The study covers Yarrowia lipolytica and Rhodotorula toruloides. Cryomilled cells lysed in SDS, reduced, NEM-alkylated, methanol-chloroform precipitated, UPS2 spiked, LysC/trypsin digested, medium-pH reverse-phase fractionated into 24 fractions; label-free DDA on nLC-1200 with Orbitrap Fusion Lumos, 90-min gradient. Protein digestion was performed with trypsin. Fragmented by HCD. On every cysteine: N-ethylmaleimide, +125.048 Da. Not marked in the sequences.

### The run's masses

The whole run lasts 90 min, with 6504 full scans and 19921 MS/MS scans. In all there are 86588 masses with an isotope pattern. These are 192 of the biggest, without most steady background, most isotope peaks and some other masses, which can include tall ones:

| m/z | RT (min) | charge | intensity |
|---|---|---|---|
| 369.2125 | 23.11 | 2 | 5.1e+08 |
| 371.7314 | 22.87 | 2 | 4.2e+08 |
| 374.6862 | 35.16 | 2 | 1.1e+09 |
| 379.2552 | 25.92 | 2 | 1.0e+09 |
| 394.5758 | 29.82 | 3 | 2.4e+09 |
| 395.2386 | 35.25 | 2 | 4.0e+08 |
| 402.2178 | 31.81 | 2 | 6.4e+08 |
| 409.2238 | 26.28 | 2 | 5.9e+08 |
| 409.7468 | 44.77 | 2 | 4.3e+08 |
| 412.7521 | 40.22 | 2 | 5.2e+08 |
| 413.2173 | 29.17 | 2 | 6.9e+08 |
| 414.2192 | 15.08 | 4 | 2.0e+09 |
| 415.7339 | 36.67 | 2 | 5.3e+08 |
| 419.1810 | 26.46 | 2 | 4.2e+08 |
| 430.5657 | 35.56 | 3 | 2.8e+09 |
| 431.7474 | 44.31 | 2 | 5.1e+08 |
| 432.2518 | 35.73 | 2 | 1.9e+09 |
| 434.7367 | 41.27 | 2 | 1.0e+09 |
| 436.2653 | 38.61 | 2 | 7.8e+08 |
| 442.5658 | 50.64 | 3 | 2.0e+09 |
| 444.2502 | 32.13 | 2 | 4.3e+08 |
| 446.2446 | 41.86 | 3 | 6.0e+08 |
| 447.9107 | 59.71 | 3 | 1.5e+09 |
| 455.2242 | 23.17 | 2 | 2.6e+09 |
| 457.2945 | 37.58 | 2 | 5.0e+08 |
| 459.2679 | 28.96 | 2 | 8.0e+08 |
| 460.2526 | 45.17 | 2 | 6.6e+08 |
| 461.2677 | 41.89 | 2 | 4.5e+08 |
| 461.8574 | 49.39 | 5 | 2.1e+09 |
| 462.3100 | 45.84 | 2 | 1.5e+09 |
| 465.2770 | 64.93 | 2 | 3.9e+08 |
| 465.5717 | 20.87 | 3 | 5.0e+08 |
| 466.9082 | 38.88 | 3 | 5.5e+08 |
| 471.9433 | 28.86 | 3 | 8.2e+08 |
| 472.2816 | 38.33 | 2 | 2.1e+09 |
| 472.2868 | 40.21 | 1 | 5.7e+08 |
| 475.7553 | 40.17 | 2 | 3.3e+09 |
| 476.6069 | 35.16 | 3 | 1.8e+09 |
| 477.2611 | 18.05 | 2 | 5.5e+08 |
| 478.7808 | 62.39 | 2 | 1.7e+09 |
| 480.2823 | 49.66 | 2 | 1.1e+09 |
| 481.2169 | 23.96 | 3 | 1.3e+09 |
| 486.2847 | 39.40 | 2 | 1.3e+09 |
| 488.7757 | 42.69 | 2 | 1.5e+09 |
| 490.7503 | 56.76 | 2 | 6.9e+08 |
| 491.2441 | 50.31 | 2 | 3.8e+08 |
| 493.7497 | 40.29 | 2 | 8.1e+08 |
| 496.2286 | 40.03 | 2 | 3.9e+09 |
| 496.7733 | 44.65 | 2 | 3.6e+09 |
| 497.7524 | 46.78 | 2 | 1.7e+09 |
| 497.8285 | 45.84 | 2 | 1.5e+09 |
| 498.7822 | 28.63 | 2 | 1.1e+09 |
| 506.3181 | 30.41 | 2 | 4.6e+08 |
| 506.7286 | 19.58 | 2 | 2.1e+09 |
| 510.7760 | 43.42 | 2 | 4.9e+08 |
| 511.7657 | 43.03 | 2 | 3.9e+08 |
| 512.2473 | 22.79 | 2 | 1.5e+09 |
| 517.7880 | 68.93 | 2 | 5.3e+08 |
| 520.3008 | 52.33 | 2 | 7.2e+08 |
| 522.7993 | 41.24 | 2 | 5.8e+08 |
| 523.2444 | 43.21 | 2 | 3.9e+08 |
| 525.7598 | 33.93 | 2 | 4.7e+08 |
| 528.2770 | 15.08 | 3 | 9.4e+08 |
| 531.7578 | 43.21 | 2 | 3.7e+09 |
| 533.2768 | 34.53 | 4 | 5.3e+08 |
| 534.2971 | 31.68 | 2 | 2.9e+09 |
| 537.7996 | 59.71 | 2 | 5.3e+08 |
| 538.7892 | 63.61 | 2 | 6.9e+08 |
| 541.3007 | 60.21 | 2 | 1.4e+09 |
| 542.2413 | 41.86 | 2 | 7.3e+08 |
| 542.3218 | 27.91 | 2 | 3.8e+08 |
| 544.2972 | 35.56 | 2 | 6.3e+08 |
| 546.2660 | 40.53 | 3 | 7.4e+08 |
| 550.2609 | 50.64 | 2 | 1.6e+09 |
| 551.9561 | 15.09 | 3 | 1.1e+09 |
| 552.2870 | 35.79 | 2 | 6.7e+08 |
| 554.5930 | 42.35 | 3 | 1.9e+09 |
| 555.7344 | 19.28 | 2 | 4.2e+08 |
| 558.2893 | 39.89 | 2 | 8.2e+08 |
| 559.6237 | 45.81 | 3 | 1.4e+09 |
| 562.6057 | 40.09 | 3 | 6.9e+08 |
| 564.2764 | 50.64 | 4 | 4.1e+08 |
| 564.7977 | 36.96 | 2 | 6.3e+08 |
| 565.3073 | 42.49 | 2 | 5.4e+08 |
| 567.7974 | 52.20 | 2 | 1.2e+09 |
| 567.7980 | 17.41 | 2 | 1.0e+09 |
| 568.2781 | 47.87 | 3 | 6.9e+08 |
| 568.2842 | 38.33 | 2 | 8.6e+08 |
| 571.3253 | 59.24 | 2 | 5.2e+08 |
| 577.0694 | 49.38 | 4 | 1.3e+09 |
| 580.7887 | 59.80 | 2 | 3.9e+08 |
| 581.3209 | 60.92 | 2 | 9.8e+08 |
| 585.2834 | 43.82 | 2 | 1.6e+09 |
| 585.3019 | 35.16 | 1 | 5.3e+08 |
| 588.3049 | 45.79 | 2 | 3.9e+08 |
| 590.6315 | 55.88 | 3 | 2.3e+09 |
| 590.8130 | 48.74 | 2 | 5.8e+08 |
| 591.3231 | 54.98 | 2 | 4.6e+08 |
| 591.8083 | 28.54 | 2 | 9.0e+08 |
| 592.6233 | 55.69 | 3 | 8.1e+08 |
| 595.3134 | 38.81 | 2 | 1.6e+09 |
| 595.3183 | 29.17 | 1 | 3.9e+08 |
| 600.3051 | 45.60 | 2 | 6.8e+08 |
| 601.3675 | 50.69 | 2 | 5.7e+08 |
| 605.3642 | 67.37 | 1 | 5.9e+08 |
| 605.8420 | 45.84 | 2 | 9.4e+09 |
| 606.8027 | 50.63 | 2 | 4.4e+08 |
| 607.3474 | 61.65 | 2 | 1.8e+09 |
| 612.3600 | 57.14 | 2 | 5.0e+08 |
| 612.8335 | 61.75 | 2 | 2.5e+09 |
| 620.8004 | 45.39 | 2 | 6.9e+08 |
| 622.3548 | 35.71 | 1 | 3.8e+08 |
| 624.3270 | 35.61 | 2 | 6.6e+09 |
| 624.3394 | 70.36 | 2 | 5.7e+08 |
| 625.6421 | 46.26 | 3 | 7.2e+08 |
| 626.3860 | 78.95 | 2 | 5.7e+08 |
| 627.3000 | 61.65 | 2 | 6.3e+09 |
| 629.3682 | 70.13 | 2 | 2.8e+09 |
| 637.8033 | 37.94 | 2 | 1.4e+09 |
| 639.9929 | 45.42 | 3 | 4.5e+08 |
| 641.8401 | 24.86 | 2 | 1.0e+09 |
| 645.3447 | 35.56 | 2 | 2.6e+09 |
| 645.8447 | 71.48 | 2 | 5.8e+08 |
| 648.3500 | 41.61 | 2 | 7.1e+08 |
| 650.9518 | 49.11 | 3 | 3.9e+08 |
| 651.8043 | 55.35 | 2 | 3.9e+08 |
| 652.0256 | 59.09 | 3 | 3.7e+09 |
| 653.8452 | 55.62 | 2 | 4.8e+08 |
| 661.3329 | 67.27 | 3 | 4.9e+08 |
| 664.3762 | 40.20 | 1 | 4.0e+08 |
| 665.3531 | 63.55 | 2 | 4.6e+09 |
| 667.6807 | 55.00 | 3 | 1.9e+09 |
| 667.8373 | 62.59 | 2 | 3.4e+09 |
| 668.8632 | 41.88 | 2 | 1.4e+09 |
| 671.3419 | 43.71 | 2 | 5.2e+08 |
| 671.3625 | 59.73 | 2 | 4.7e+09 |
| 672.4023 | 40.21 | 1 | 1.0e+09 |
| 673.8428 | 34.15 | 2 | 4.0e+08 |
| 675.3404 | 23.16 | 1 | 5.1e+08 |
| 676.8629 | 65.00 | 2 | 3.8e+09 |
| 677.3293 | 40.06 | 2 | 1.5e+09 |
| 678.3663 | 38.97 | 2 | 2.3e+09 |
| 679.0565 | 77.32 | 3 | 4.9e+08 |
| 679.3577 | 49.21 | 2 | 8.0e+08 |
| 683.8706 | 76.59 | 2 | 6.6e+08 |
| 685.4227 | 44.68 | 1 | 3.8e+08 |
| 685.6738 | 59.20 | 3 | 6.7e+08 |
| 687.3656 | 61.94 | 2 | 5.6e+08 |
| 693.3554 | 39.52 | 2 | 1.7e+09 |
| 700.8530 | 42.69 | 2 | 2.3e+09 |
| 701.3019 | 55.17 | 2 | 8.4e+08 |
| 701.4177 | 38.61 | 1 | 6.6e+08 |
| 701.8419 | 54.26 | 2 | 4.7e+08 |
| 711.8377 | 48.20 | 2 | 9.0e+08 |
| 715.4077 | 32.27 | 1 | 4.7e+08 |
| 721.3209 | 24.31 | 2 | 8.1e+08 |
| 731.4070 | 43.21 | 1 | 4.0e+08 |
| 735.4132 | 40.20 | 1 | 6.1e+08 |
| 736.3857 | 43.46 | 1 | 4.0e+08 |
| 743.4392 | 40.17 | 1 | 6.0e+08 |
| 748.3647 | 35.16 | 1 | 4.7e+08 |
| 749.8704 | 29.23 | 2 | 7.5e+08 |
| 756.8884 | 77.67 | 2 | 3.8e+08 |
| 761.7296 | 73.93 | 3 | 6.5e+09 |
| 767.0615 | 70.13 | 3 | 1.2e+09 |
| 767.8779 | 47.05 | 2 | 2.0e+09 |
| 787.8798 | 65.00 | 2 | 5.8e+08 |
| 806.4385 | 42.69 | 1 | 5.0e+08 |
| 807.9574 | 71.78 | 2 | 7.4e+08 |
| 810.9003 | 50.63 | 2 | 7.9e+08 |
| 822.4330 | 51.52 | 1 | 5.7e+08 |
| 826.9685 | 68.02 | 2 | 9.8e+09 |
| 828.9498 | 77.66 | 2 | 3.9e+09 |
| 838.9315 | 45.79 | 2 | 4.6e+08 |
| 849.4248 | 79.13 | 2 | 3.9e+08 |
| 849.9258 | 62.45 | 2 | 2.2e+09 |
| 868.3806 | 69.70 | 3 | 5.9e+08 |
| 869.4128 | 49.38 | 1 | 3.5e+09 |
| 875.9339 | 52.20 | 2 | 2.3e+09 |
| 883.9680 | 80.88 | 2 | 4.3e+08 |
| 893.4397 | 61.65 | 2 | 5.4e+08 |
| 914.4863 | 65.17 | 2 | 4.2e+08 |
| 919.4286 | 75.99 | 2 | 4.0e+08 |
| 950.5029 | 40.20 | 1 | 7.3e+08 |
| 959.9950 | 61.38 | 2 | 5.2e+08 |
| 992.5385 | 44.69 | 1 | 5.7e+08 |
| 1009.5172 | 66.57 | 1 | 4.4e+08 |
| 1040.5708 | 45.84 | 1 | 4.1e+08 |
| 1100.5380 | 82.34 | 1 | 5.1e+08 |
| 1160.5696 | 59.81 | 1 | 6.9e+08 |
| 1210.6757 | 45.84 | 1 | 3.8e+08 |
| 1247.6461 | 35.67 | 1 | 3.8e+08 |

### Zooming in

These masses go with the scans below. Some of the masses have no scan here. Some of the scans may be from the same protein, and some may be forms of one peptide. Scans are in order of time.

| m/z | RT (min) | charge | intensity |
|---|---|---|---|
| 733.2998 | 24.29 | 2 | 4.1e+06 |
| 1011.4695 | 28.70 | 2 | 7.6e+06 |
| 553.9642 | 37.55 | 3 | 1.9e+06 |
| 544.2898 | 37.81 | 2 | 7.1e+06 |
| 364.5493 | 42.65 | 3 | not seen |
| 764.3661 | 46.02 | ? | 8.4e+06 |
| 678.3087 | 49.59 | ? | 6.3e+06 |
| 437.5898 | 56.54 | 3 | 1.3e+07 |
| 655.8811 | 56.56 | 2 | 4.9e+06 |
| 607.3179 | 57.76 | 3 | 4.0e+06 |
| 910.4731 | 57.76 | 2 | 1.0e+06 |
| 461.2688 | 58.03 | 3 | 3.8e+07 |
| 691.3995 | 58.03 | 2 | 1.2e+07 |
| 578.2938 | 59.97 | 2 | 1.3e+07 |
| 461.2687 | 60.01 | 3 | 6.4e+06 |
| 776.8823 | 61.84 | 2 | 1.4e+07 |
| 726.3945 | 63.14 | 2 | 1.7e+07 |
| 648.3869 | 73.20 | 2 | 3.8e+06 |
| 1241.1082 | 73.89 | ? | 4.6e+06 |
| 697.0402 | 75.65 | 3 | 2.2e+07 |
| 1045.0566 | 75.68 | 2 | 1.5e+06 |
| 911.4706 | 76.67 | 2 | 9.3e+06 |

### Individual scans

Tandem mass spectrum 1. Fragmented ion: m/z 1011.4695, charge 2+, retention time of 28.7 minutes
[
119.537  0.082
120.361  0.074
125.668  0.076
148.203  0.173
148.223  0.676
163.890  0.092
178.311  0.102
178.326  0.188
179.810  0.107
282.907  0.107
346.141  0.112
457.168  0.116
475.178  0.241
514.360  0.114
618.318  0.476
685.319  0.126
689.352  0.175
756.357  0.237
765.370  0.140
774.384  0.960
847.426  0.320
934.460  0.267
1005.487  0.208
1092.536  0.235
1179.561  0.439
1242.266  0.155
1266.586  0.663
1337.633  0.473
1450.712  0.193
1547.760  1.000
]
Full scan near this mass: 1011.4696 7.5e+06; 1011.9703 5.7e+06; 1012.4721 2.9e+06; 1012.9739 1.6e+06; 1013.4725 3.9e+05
Plausible peptides:
  SDSGQPLASSSASGTAPSTSAR [99%]
From: FGENESH: predicted gene_7.530 protein (FGENESH: predicted gene_7.530, A0A0K3CF11)
Annotated peaks: 1547.760 = y17 | 774.384 = y17²⁺ | 1266.586 = y14 | 618.318 = y6 | 1337.633 = y15 | 1179.561 = y13 | 847.426 = y9 | 934.460 = y10 | 475.178 = b5 | 756.357 = b8 | 1092.536 = y12 | 1005.487 = y11 | 1450.712 = y16 | 689.352 = y7 | 765.370 = y17-H2O²⁺ | 685.319 = b7 | 457.168 = b5-H2O

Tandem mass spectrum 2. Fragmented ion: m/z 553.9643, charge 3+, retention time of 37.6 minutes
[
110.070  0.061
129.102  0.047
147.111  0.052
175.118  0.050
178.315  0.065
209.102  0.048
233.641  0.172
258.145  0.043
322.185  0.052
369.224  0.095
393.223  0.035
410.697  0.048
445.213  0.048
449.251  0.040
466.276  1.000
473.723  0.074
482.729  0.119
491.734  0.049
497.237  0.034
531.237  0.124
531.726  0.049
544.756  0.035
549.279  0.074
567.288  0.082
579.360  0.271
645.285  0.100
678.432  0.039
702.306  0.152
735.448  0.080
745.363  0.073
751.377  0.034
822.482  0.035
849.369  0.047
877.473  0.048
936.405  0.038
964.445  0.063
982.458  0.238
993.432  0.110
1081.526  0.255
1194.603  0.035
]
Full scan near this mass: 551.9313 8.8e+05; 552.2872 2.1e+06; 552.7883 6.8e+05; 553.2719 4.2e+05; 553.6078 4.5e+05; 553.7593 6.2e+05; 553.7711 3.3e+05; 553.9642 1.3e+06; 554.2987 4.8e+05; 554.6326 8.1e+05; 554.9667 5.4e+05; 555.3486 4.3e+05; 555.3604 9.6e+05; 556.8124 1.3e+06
Plausible peptides:
  AHLASSPSSSGVLPPPR [99%]
From: Uncharacterized protein (AAT19DRAFT_11195, A0A2S9ZXF5)
Annotated peaks: 466.276 = y4 | 579.360 = y5 | 1081.526 = b12 | 982.458 = b11 | 233.641 = y4²⁺ | 482.729 = b11-H2O²⁺ | 369.224 = y3 | 567.288 = b6 | 735.448 = y7 | 549.279 = b6-H2O | 964.445 = b11-H2O | 110.070 = H immonium | 322.185 = b3 | 175.118 = y1 | 491.734 = b11²⁺ | 209.102 = b2 | 410.697 = b9-H2O²⁺ | 449.251 = y4-NH3 | 678.432 = y6 | 822.482 = y8 | 393.223 = b4 | 1194.603 = b13 | 751.377 = b8

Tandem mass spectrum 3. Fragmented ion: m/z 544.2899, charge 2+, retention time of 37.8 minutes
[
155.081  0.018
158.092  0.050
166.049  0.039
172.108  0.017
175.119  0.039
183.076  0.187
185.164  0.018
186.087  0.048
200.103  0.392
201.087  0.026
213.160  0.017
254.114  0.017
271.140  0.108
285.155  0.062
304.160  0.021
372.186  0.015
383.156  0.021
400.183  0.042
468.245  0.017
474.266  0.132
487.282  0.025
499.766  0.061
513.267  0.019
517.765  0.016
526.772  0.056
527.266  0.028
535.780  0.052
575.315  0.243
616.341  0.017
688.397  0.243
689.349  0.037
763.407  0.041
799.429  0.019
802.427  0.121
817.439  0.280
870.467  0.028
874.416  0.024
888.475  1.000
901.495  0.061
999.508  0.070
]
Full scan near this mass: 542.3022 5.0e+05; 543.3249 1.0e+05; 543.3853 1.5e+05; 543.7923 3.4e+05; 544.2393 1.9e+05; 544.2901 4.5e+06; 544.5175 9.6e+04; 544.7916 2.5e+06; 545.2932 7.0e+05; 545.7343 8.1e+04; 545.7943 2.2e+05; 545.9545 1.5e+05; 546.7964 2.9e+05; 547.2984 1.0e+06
Plausible peptides:
  AQAELTGLER [99%]
From: Uncharacterized protein (AAT19DRAFT_11195, A0A2S9ZXF5)
Annotated peaks: 888.475 = y8 | 200.103 = b2 | 817.439 = y7 | 688.397 = y6 | 575.315 = y5 | 183.076 = b2-NH3 | 474.266 = y4 | 271.140 = b3 | 999.508 = y9-NH3 | 499.766 = y9-H2O²⁺ | 535.780 = prec-NH3²⁺ | 158.092 = y1-NH3 | 400.183 = b4 | 175.119 = y1 | 870.467 = y8-H2O | 201.087 = int(AE) | 383.156 = b4-NH3 | 304.160 = y2 | 513.267 = b5 | 799.429 = y7-H2O | 254.114 = b3-NH3 | 172.108 = a2 | 372.186 = a4

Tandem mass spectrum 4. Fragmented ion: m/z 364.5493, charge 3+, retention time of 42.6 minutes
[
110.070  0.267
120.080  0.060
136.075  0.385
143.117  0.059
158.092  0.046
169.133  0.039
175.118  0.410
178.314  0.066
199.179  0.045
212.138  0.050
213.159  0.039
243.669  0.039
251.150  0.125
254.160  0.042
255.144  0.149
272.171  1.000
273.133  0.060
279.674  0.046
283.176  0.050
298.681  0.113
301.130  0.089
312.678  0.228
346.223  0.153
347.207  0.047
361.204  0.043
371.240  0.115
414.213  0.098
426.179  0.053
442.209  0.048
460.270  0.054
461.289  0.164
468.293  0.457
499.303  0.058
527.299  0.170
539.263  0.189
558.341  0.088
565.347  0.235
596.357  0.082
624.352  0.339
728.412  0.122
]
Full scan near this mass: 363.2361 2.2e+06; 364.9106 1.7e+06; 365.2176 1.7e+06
Plausible peptides:
  LLHYPPVPR [99%]
From: RHTO0S06e04412g1_1 (RHTO0S_06e04412g, A0A061AVN5)
Annotated peaks: 272.171 = y2 | 468.293 = y4 | 175.118 = y1 | 136.075 = Y immonium | 624.352 = b5 | 110.070 = H immonium | 565.347 = y5 | 312.678 = b5²⁺ | 527.299 = b4 | 346.223 = b3-H2O | 255.144 = y2-NH3 | 251.150 = int(LH) | 728.412 = y6 | 371.240 = y3 | 414.213 = int(LHY) | 301.130 = int(HY) | 596.357 = a5 | 273.133 = int(HY-CO) | 499.303 = a4 | 283.176 = y5²⁺ | 158.092 = y1-NH3 | 199.179 = a2 | 361.204 = b6²⁺ | 254.160 = y2-H2O

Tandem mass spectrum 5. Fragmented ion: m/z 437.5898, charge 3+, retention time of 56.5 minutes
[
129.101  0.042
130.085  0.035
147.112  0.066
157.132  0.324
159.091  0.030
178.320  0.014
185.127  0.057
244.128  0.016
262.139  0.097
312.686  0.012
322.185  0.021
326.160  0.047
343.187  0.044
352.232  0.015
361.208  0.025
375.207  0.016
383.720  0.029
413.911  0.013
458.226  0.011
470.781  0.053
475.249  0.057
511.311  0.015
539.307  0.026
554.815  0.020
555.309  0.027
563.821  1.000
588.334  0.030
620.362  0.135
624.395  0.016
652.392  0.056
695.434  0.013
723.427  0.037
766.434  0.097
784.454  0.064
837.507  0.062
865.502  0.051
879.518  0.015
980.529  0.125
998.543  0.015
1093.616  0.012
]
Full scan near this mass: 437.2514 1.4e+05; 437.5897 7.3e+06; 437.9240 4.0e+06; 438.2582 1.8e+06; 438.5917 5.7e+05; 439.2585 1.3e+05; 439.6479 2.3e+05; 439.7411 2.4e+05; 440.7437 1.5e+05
Plausible peptides:
  ALWRPVINVDK [99%]
From: Large subunit ribosomal protein L27Ae (Rt10032_c03g1240, A0A511KA12)
Annotated peaks: 563.821 = y9²⁺ | 157.132 = a2 | 620.362 = y10²⁺ | 262.139 = y2 | 147.112 = y1 | 784.454 = y7 | 185.127 = b2 | 475.249 = y4 | 470.781 = y8²⁺ | 343.187 = int(WR) | 129.101 = y1-H2O | 723.427 = b6 | 130.085 = y1-NH3 | 588.334 = y5 | 159.091 = W immonium | 555.309 = y9-NH3²⁺ | 539.307 = int(WRPV) | 361.208 = y3 | 554.815 = y9-H2O²⁺ | 244.128 = y2-H2O | 413.911 = y10³⁺ | 695.434 = a6 | 312.686 = b5²⁺ | 458.226 = y4-NH3

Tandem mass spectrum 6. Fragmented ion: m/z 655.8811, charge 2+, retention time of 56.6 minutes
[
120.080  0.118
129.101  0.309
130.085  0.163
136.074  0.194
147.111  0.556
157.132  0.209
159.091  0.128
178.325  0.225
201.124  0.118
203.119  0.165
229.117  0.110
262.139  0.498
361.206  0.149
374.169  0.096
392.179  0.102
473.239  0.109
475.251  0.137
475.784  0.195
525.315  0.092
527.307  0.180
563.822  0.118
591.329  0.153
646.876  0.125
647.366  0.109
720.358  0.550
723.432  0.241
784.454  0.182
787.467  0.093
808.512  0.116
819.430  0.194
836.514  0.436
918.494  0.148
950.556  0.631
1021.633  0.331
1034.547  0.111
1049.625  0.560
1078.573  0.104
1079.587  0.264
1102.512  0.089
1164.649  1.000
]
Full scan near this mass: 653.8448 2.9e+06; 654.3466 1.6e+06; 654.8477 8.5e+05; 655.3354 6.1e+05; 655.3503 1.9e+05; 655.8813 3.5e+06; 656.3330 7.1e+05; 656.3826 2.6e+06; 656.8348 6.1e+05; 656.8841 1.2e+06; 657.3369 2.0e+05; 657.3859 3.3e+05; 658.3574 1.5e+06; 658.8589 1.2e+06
The same neutral mass as scan 5, in a different charge state and at about the same time. Recurring here: scan 5's b6, y1, y2, y3, y4, y7 and y9²⁺.
Plausible peptides:
  ALWRPVINVDK [99%]
From: Large subunit ribosomal protein L27Ae (Rt10032_c03g1240, A0A511KA12)
Annotated peaks: 1164.649 = b10 | 950.556 = b8 | 1049.625 = b9 | 147.111 = y1 | 262.139 = y2 | 836.514 = b7 | 1021.633 = a9 | 129.101 = y1-H2O | 723.432 = b6 | 157.132 = a2 | 475.784 = b8²⁺ | 784.454 = y7 | 527.307 = b4 | 130.085 = y1-NH3 | 361.206 = y3 | 475.251 = y4 | 159.091 = W immonium | 646.876 = prec-H2O²⁺ | 563.822 = y9²⁺ | 647.366 = prec-NH3²⁺ | 525.315 = b9²⁺

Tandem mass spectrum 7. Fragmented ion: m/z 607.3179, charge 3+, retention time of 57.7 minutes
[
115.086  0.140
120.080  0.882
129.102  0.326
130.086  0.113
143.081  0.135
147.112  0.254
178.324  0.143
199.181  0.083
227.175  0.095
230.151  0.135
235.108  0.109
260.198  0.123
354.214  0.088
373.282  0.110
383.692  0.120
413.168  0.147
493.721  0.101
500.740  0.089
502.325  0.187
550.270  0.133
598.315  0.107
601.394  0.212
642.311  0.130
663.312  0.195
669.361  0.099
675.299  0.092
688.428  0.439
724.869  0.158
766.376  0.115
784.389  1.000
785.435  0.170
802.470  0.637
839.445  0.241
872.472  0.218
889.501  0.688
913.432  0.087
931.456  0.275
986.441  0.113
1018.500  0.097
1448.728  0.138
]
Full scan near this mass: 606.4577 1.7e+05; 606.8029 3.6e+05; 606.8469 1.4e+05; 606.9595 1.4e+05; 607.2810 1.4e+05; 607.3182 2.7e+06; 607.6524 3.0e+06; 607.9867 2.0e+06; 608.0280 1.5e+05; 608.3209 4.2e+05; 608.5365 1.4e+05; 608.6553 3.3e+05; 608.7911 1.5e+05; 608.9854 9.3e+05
Plausible peptides:
  AATKPEADFSNSVELLK [99%]
From: Uncharacterized protein (AAT19DRAFT_11195, A0A2S9ZXF5)
Annotated peaks: 784.389 = b8 | 120.080 = F immonium | 889.501 = y8 | 802.470 = y7 | 688.428 = y6 | 129.102 = y1-H2O | 931.456 = b9 | 147.112 = y1 | 839.445 = y15²⁺ | 872.472 = y8-NH3 | 601.394 = y5 | 502.325 = y4 | 785.435 = y7-NH3 | 724.869 = y13²⁺ | 413.168 = int(PEAD) | 115.086 = a2 | 1448.728 = y13 | 143.081 = b2 | 230.151 = int(TK) | 260.198 = y2 | 383.692 = b8-H2O²⁺ | 766.376 = b8-H2O | 130.086 = y1-NH3 | 373.282 = y3 | 235.108 = int(FS) | 598.315 = b6 | 669.361 = b7 | 1018.500 = b10 | 227.175 = int(LL) | 500.740 = b10-H2O²⁺ | 354.214 = b4-H2O | 913.432 = b9-H2O | 199.181 = int(LL-CO)

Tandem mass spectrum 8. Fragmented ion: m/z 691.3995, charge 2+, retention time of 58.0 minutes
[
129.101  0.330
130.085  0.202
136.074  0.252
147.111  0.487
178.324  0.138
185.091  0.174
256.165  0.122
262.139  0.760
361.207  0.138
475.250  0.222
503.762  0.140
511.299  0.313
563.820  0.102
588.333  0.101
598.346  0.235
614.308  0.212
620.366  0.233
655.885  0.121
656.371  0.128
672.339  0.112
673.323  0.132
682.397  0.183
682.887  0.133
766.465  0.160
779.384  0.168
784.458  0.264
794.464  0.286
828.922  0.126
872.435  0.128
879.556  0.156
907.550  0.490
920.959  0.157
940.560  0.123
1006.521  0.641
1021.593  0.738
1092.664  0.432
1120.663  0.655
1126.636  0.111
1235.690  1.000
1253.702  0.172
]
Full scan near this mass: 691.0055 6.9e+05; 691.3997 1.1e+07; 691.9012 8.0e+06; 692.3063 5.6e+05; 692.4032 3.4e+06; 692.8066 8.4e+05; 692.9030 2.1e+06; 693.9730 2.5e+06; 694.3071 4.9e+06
Against scan 6, this peptide measures about 71.04 Da heavier. Recurring here: that scan's y1, y2, y3, y4, y7 and y9²⁺. Shifted by that mass, divided by the ion's charge: that scan's b4 to 598.346 (b5 here), b6 to 794.464 (b7 here), b7 to 907.550 (b8 here), b8 to 1021.593 (b9 here), b8²⁺ to 511.299 (b9²⁺ here).
Plausible peptides:
  AALWRPVINVDK [99%]
From: Large subunit ribosomal protein L27Ae (Rt10032_c03g1240, A0A511KA12)
Annotated peaks: 1235.690 = b11 | 262.139 = y2 | 1021.593 = b9 | 1120.663 = b10 | 907.550 = b8 | 147.111 = y1 | 1092.664 = a10 | 129.101 = y1-H2O | 511.299 = b9²⁺ | 794.464 = b7 | 784.458 = y7 | 598.346 = b5 | 620.366 = y10²⁺ | 475.250 = y4 | 130.085 = y1-NH3 | 682.397 = prec-H2O²⁺ | 879.556 = a8 | 361.207 = y3 | 682.887 = prec-NH3²⁺ | 940.560 = y8 | 256.165 = b3 | 655.885 = y11²⁺ | 1126.636 = y9 | 563.820 = y9²⁺ | 588.333 = y5

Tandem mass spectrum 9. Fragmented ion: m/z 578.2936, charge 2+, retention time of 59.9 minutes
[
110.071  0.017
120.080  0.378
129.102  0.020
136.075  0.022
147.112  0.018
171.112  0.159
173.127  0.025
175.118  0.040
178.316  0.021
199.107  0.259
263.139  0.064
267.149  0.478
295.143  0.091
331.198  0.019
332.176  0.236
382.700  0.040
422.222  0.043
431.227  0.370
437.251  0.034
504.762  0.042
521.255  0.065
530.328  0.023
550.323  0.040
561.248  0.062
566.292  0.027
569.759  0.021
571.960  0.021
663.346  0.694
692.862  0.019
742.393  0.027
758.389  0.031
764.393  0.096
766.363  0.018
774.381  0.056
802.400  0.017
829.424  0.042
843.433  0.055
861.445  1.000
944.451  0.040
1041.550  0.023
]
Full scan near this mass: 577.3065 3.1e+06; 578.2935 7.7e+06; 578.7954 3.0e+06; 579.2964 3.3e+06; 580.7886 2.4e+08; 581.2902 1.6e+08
Plausible peptides:
  FFPTPEVYR [99%]
From: Cyclopropane-fatty-acyl-phospholipid synthase (FGENESH: predicted gene_4.199, A0A0K3CDA0)
Annotated peaks: 861.445 = y7 | 663.346 = y5 | 267.149 = a2 | 120.080 = F immonium | 431.227 = y7²⁺ | 199.107 = int(PT) | 332.176 = y5²⁺ | 171.112 = int(PT-CO) | 764.393 = y6 | 295.143 = b2 | 263.139 = int(VY) | 843.433 = y7-H2O | 422.222 = y7-H2O²⁺ | 504.762 = y8²⁺ | 175.118 = y1 | 382.700 = y6²⁺ | 437.251 = y3 | 566.292 = y4 | 136.075 = Y immonium

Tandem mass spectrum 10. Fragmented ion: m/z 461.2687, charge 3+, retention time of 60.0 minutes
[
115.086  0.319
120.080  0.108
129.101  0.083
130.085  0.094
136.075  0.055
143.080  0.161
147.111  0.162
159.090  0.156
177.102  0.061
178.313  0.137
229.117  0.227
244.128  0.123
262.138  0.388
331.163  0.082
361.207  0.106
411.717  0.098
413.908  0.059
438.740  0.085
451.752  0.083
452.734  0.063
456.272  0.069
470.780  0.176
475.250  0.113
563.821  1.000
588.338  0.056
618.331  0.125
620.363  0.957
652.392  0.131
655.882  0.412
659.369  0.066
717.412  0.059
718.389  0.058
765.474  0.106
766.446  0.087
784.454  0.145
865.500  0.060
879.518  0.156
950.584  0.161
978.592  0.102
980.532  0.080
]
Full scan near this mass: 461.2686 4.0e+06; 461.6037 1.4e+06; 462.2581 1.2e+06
Same neutral mass as scan 8, at another charge, but 2 min later. The peaks in common include that scan's y2, y3, y4, y5, y7, y9²⁺, y10²⁺ and y11²⁺.
Plausible peptides:
  AALWRPVINVDK [99%]
From: Large subunit ribosomal protein L27Ae (Rt10032_c03g1240, A0A511KA12)
Annotated peaks: 563.821 = y9²⁺ | 620.363 = y10²⁺ | 655.882 = y11²⁺ | 262.138 = y2 | 115.086 = a2 | 470.780 = y8²⁺ | 147.111 = y1 | 143.080 = b2 | 159.090 = W immonium | 784.454 = y7 | 244.128 = y2-H2O | 475.250 = y4 | 361.207 = y3 | 130.085 = y1-NH3 | 766.446 = y7-H2O | 129.101 = y1-H2O | 456.272 = int(LWR) | 413.908 = y10³⁺ | 588.338 = y5

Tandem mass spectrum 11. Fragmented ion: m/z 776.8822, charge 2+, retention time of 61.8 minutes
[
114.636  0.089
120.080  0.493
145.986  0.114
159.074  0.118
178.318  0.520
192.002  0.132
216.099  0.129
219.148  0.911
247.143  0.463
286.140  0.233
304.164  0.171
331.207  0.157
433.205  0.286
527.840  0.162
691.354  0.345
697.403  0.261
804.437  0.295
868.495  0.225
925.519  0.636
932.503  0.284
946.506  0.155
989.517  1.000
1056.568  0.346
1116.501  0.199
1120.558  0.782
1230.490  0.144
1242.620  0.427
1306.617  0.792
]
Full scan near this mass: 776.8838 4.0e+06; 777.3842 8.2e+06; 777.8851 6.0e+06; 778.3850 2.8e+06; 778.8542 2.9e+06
Plausible peptides:
  FVGEMGGALNM(ox)VGVR [99%]
From: Cyclopropane-fatty-acyl-phospholipid synthase (FGENESH: predicted gene_4.199, A0A0K3CDA0)
Annotated peaks: 989.517 = y10 | 219.148 = a2 | 1306.617 = y13 | 1120.558 = y11 | 925.519 = y10-CH4SO | 120.080 = F immonium | 247.143 = b2 | 1242.620 = y13-CH4SO | 691.354 = y6 | 804.437 = y7 | 433.205 = b4 | 932.503 = y9 | 286.140 = int(VGE) | 868.495 = y9-CH4SO | 304.164 = b3 | 331.207 = y3

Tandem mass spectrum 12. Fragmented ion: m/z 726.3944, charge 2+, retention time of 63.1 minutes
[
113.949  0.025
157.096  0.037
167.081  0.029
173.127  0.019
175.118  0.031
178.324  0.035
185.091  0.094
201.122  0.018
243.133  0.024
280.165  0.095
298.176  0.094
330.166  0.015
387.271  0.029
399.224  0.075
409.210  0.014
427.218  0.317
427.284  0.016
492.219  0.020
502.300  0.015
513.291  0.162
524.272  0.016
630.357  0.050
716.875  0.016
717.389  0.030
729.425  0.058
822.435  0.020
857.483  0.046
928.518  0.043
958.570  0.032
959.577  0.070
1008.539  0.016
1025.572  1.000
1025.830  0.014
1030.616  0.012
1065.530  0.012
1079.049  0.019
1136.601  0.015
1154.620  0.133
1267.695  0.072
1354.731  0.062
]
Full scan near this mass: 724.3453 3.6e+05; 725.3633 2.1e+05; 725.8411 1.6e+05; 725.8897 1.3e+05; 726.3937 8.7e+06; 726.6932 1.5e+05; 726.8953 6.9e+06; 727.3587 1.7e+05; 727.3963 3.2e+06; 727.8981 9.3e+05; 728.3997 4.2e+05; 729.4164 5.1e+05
Plausible peptides:
  PSLEPAQVQDLVR [99%]
From: eIF-2-alpha kinase activator GCN1 (FGENESH: predicted gene_2.539, A0A0K3C738)
Annotated peaks: 1025.572 = y9 | 427.218 = b4 | 513.291 = y9²⁺ | 1154.620 = y10 | 280.165 = b3-H2O | 298.176 = b3 | 185.091 = b2 | 399.224 = a4 | 1267.695 = y11 | 1354.731 = y12 | 729.425 = y6 | 630.357 = y5 | 857.483 = y7 | 928.518 = y8 | 157.096 = a2 | 175.118 = y1 | 717.389 = prec-H2O²⁺ | 167.081 = b2-H2O | 387.271 = y3 | 243.133 = int(LE) | 822.435 = b8 | 173.127 = int(SL-CO) | 201.122 = int(SL) | 524.272 = b5 | 1008.539 = y9-NH3 | 502.300 = y4 | 330.166 = int(SLE) | 1136.601 = y10-H2O | 409.210 = b4-H2O | 1065.530 = b10

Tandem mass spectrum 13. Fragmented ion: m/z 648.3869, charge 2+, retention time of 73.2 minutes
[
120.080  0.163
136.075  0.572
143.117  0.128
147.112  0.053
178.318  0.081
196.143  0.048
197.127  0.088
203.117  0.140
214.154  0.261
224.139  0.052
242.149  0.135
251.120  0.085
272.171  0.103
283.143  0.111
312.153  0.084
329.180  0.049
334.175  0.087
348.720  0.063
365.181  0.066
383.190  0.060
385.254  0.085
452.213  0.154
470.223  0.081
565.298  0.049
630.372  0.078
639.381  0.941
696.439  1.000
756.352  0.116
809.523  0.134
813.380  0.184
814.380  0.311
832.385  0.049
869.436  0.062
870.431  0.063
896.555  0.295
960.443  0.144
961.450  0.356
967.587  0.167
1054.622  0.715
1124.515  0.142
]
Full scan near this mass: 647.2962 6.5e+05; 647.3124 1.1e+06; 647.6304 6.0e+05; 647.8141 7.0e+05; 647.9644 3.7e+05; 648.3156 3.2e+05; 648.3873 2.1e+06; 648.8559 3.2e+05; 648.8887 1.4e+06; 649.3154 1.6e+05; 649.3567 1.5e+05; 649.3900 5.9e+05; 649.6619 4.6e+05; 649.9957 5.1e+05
Plausible peptides:
  QLSASLPTILPR [99%]
From: eIF-2-alpha kinase activator GCN1 (FGENESH: predicted gene_2.539, A0A0K3C738)
Annotated peaks: 696.439 = y6 | 639.381 = prec-H2O²⁺ | 1054.622 = y10 | 896.555 = y8 | 214.154 = a2 | 967.587 = y9 | 242.149 = b2 | 809.523 = y7 | 272.171 = y2 | 385.254 = y3 | 312.153 = b3-NH3 | 470.223 = b5-NH3 | 348.720 = y6²⁺ | 383.190 = b4-NH3 | 224.139 = b2-H2O | 329.180 = b3

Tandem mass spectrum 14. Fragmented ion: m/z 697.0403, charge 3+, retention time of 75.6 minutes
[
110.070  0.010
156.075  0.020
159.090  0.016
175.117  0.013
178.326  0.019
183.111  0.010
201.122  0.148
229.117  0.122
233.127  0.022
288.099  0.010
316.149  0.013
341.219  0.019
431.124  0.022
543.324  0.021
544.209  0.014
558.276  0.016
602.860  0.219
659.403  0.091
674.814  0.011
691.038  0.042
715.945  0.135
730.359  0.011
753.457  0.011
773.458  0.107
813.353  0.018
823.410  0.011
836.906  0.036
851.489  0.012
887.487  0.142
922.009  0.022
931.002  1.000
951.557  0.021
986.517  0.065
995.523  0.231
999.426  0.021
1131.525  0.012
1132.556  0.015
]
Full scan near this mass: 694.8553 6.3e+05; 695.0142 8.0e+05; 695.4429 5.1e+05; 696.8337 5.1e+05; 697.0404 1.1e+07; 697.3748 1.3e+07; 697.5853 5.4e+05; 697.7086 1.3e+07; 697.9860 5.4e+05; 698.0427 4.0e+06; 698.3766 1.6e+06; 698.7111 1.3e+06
Plausible peptides:
  VESCDLIPRPTPLPTGLR [99%]
From: Cyclopropane-fatty-acyl-phospholipid synthase (FGENESH: predicted gene_4.199, A0A0K3CDA0)
Annotated peaks: 931.002 = y16²⁺ | 995.523 = y17²⁺ | 602.860 = y11²⁺ | 201.122 = a2 | 887.487 = y15²⁺ | 715.945 = y13²⁺ | 229.117 = b2 | 773.458 = y14²⁺ | 659.403 = y12²⁺ | 986.517 = y17-H2O²⁺ | 691.038 = prec-H2O³⁺ | 431.124 = int(SCD) | 951.557 = y9 | 543.324 = y5 | 544.209 = b4 | 175.117 = y1 | 316.149 = b3 | 753.457 = y7

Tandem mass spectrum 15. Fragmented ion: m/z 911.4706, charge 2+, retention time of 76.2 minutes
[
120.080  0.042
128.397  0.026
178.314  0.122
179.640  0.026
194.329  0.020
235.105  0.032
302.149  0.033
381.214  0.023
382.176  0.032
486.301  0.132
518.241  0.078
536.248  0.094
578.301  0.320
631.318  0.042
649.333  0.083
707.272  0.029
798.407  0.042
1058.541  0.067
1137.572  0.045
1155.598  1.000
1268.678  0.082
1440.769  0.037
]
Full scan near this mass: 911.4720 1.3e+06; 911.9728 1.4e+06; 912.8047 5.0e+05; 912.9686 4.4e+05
Plausible peptides:
  SFFATLPPSVSSDPTLR [90%]
From: eIF-2-alpha kinase activator GCN1 (FGENESH: predicted gene_2.539, A0A0K3C738)
Annotated peaks: 1155.598 = y11 | 578.301 = y11²⁺ | 486.301 = y4 | 536.248 = b5-H2O | 649.333 = b6-H2O | 1268.678 = y12 | 1058.541 = y10 | 1137.572 = y11-H2O | 120.080 = F immonium | 1440.769 = y14 | 382.176 = b3 | 235.105 = b2 | 381.214 = int(PPSV)

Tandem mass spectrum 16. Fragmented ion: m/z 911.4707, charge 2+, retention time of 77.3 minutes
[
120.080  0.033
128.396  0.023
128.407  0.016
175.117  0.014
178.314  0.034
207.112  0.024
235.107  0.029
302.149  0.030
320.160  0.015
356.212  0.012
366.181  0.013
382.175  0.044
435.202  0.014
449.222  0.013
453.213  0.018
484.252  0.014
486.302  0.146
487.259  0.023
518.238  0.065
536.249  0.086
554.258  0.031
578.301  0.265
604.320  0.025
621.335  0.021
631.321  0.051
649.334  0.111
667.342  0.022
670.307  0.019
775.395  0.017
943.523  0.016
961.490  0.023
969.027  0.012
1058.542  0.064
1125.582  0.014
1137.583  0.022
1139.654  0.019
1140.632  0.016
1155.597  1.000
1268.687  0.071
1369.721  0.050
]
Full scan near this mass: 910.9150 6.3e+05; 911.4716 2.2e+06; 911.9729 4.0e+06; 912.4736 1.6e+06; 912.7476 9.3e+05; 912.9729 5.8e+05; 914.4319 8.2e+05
The same precursor as scan 15. The peaks in common include scan 15's b2, b3, y4, y10, y11, y11²⁺ and y12.
Plausible peptides:
  SFFATLPPSVSSDPTLR [99%]
From: eIF-2-alpha kinase activator GCN1 (FGENESH: predicted gene_2.539, A0A0K3C738)
Annotated peaks: 1155.597 = y11 | 578.301 = y11²⁺ | 486.302 = y4 | 649.334 = b6-H2O | 536.249 = b5-H2O | 1268.687 = y12 | 1058.542 = y10 | 1369.721 = y13 | 382.175 = b3 | 120.080 = F immonium | 554.258 = b5 | 302.149 = int(FAT-H2O) | 235.107 = b2 | 207.112 = a2 | 961.490 = y9 | 667.342 = b6 | 1137.583 = y11-H2O | 453.213 = b4 | 775.395 = y7 | 320.160 = int(FAT) | 435.202 = b4-H2O | 175.117 = y1 | 366.181 = int(FFA)

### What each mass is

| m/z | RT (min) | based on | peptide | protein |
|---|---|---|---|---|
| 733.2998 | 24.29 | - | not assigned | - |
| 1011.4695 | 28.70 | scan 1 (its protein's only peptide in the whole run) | SDSGQPLASSSASGTAPSTSAR | FGENESH: predicted gene_7.530 protein (A0A0K3CF11) (rests on one peptide) |
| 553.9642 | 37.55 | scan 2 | AHLASSPSSSGVLPPPR | Uncharacterized protein (A0A2S9ZXF5) |
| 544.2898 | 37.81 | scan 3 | AQAELTGLER | Uncharacterized protein (A0A2S9ZXF5) |
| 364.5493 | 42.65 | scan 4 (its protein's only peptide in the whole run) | LLHYPPVPR | RHTO0S06e04412g1_1 (A0A061AVN5) (rests on one peptide) |
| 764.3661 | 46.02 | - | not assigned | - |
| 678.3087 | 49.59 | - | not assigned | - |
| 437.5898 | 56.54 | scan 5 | ALWRPVINVDK | Large subunit ribosomal protein L27Ae (A0A511KA12) |
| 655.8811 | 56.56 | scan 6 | ALWRPVINVDK | Large subunit ribosomal protein L27Ae (A0A511KA12) |
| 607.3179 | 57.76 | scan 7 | AATKPEADFSNSVELLK | Uncharacterized protein (A0A2S9ZXF5) |
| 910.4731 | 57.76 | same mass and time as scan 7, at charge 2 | AATKPEADFSNSVELLK | Uncharacterized protein (A0A2S9ZXF5) |
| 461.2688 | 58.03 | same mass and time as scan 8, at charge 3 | AALWRPVINVDK | Large subunit ribosomal protein L27Ae (A0A511KA12) |
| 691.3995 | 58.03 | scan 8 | AALWRPVINVDK | Large subunit ribosomal protein L27Ae (A0A511KA12) |
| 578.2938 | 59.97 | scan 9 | FFPTPEVYR | Cyclopropane-fatty-acyl-phospholipid synthase (A0A0K3CDA0) |
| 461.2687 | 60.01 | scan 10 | AALWRPVINVDK | Large subunit ribosomal protein L27Ae (A0A511KA12) |
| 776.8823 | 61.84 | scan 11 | FVGEMGGALNM(ox)VGVR | Cyclopropane-fatty-acyl-phospholipid synthase (A0A0K3CDA0) |
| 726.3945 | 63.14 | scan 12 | PSLEPAQVQDLVR | eIF-2-alpha kinase activator GCN1 (A0A0K3C738) |
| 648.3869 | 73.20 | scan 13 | QLSASLPTILPR | eIF-2-alpha kinase activator GCN1 (A0A0K3C738) |
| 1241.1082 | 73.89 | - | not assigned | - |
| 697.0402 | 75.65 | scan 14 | VESCDLIPRPTPLPTGLR | Cyclopropane-fatty-acyl-phospholipid synthase (A0A0K3CDA0) |
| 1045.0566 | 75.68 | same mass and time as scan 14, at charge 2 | VESCDLIPRPTPLPTGLR | Cyclopropane-fatty-acyl-phospholipid synthase (A0A0K3CDA0) |
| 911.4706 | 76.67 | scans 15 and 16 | SFFATLPPSVSSDPTLR | eIF-2-alpha kinase activator GCN1 (A0A0K3C738) |

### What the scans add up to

- Scans 2, 3 and 7: 3 peptides of Uncharacterized protein (AAT19DRAFT_11195, A0A2S9ZXF5). These scans cover residues 152-168, 851-867 and 904-913 of its 970 residues.
- Scans 5, 6, 8 and 10: 2 peptides of Large subunit ribosomal protein L27Ae (Rt10032_c03g1240, A0A511KA12). These scans cover residues 160-171 of its 241 residues.
- Scans 9, 11 and 14: 3 peptides of Cyclopropane-fatty-acyl-phospholipid synthase (FGENESH: predicted gene_4.199, A0A0K3CDA0). These scans cover residues 152-166, 187-195 and 205-222 of its 283 residues.
- Scans 12, 13, 15 and 16: 3 peptides of eIF-2-alpha kinase activator GCN1 (FGENESH: predicted gene_2.539, A0A0K3C738). These scans cover residues 43-55, 310-326 and 1541-1552 of its 2569 residues.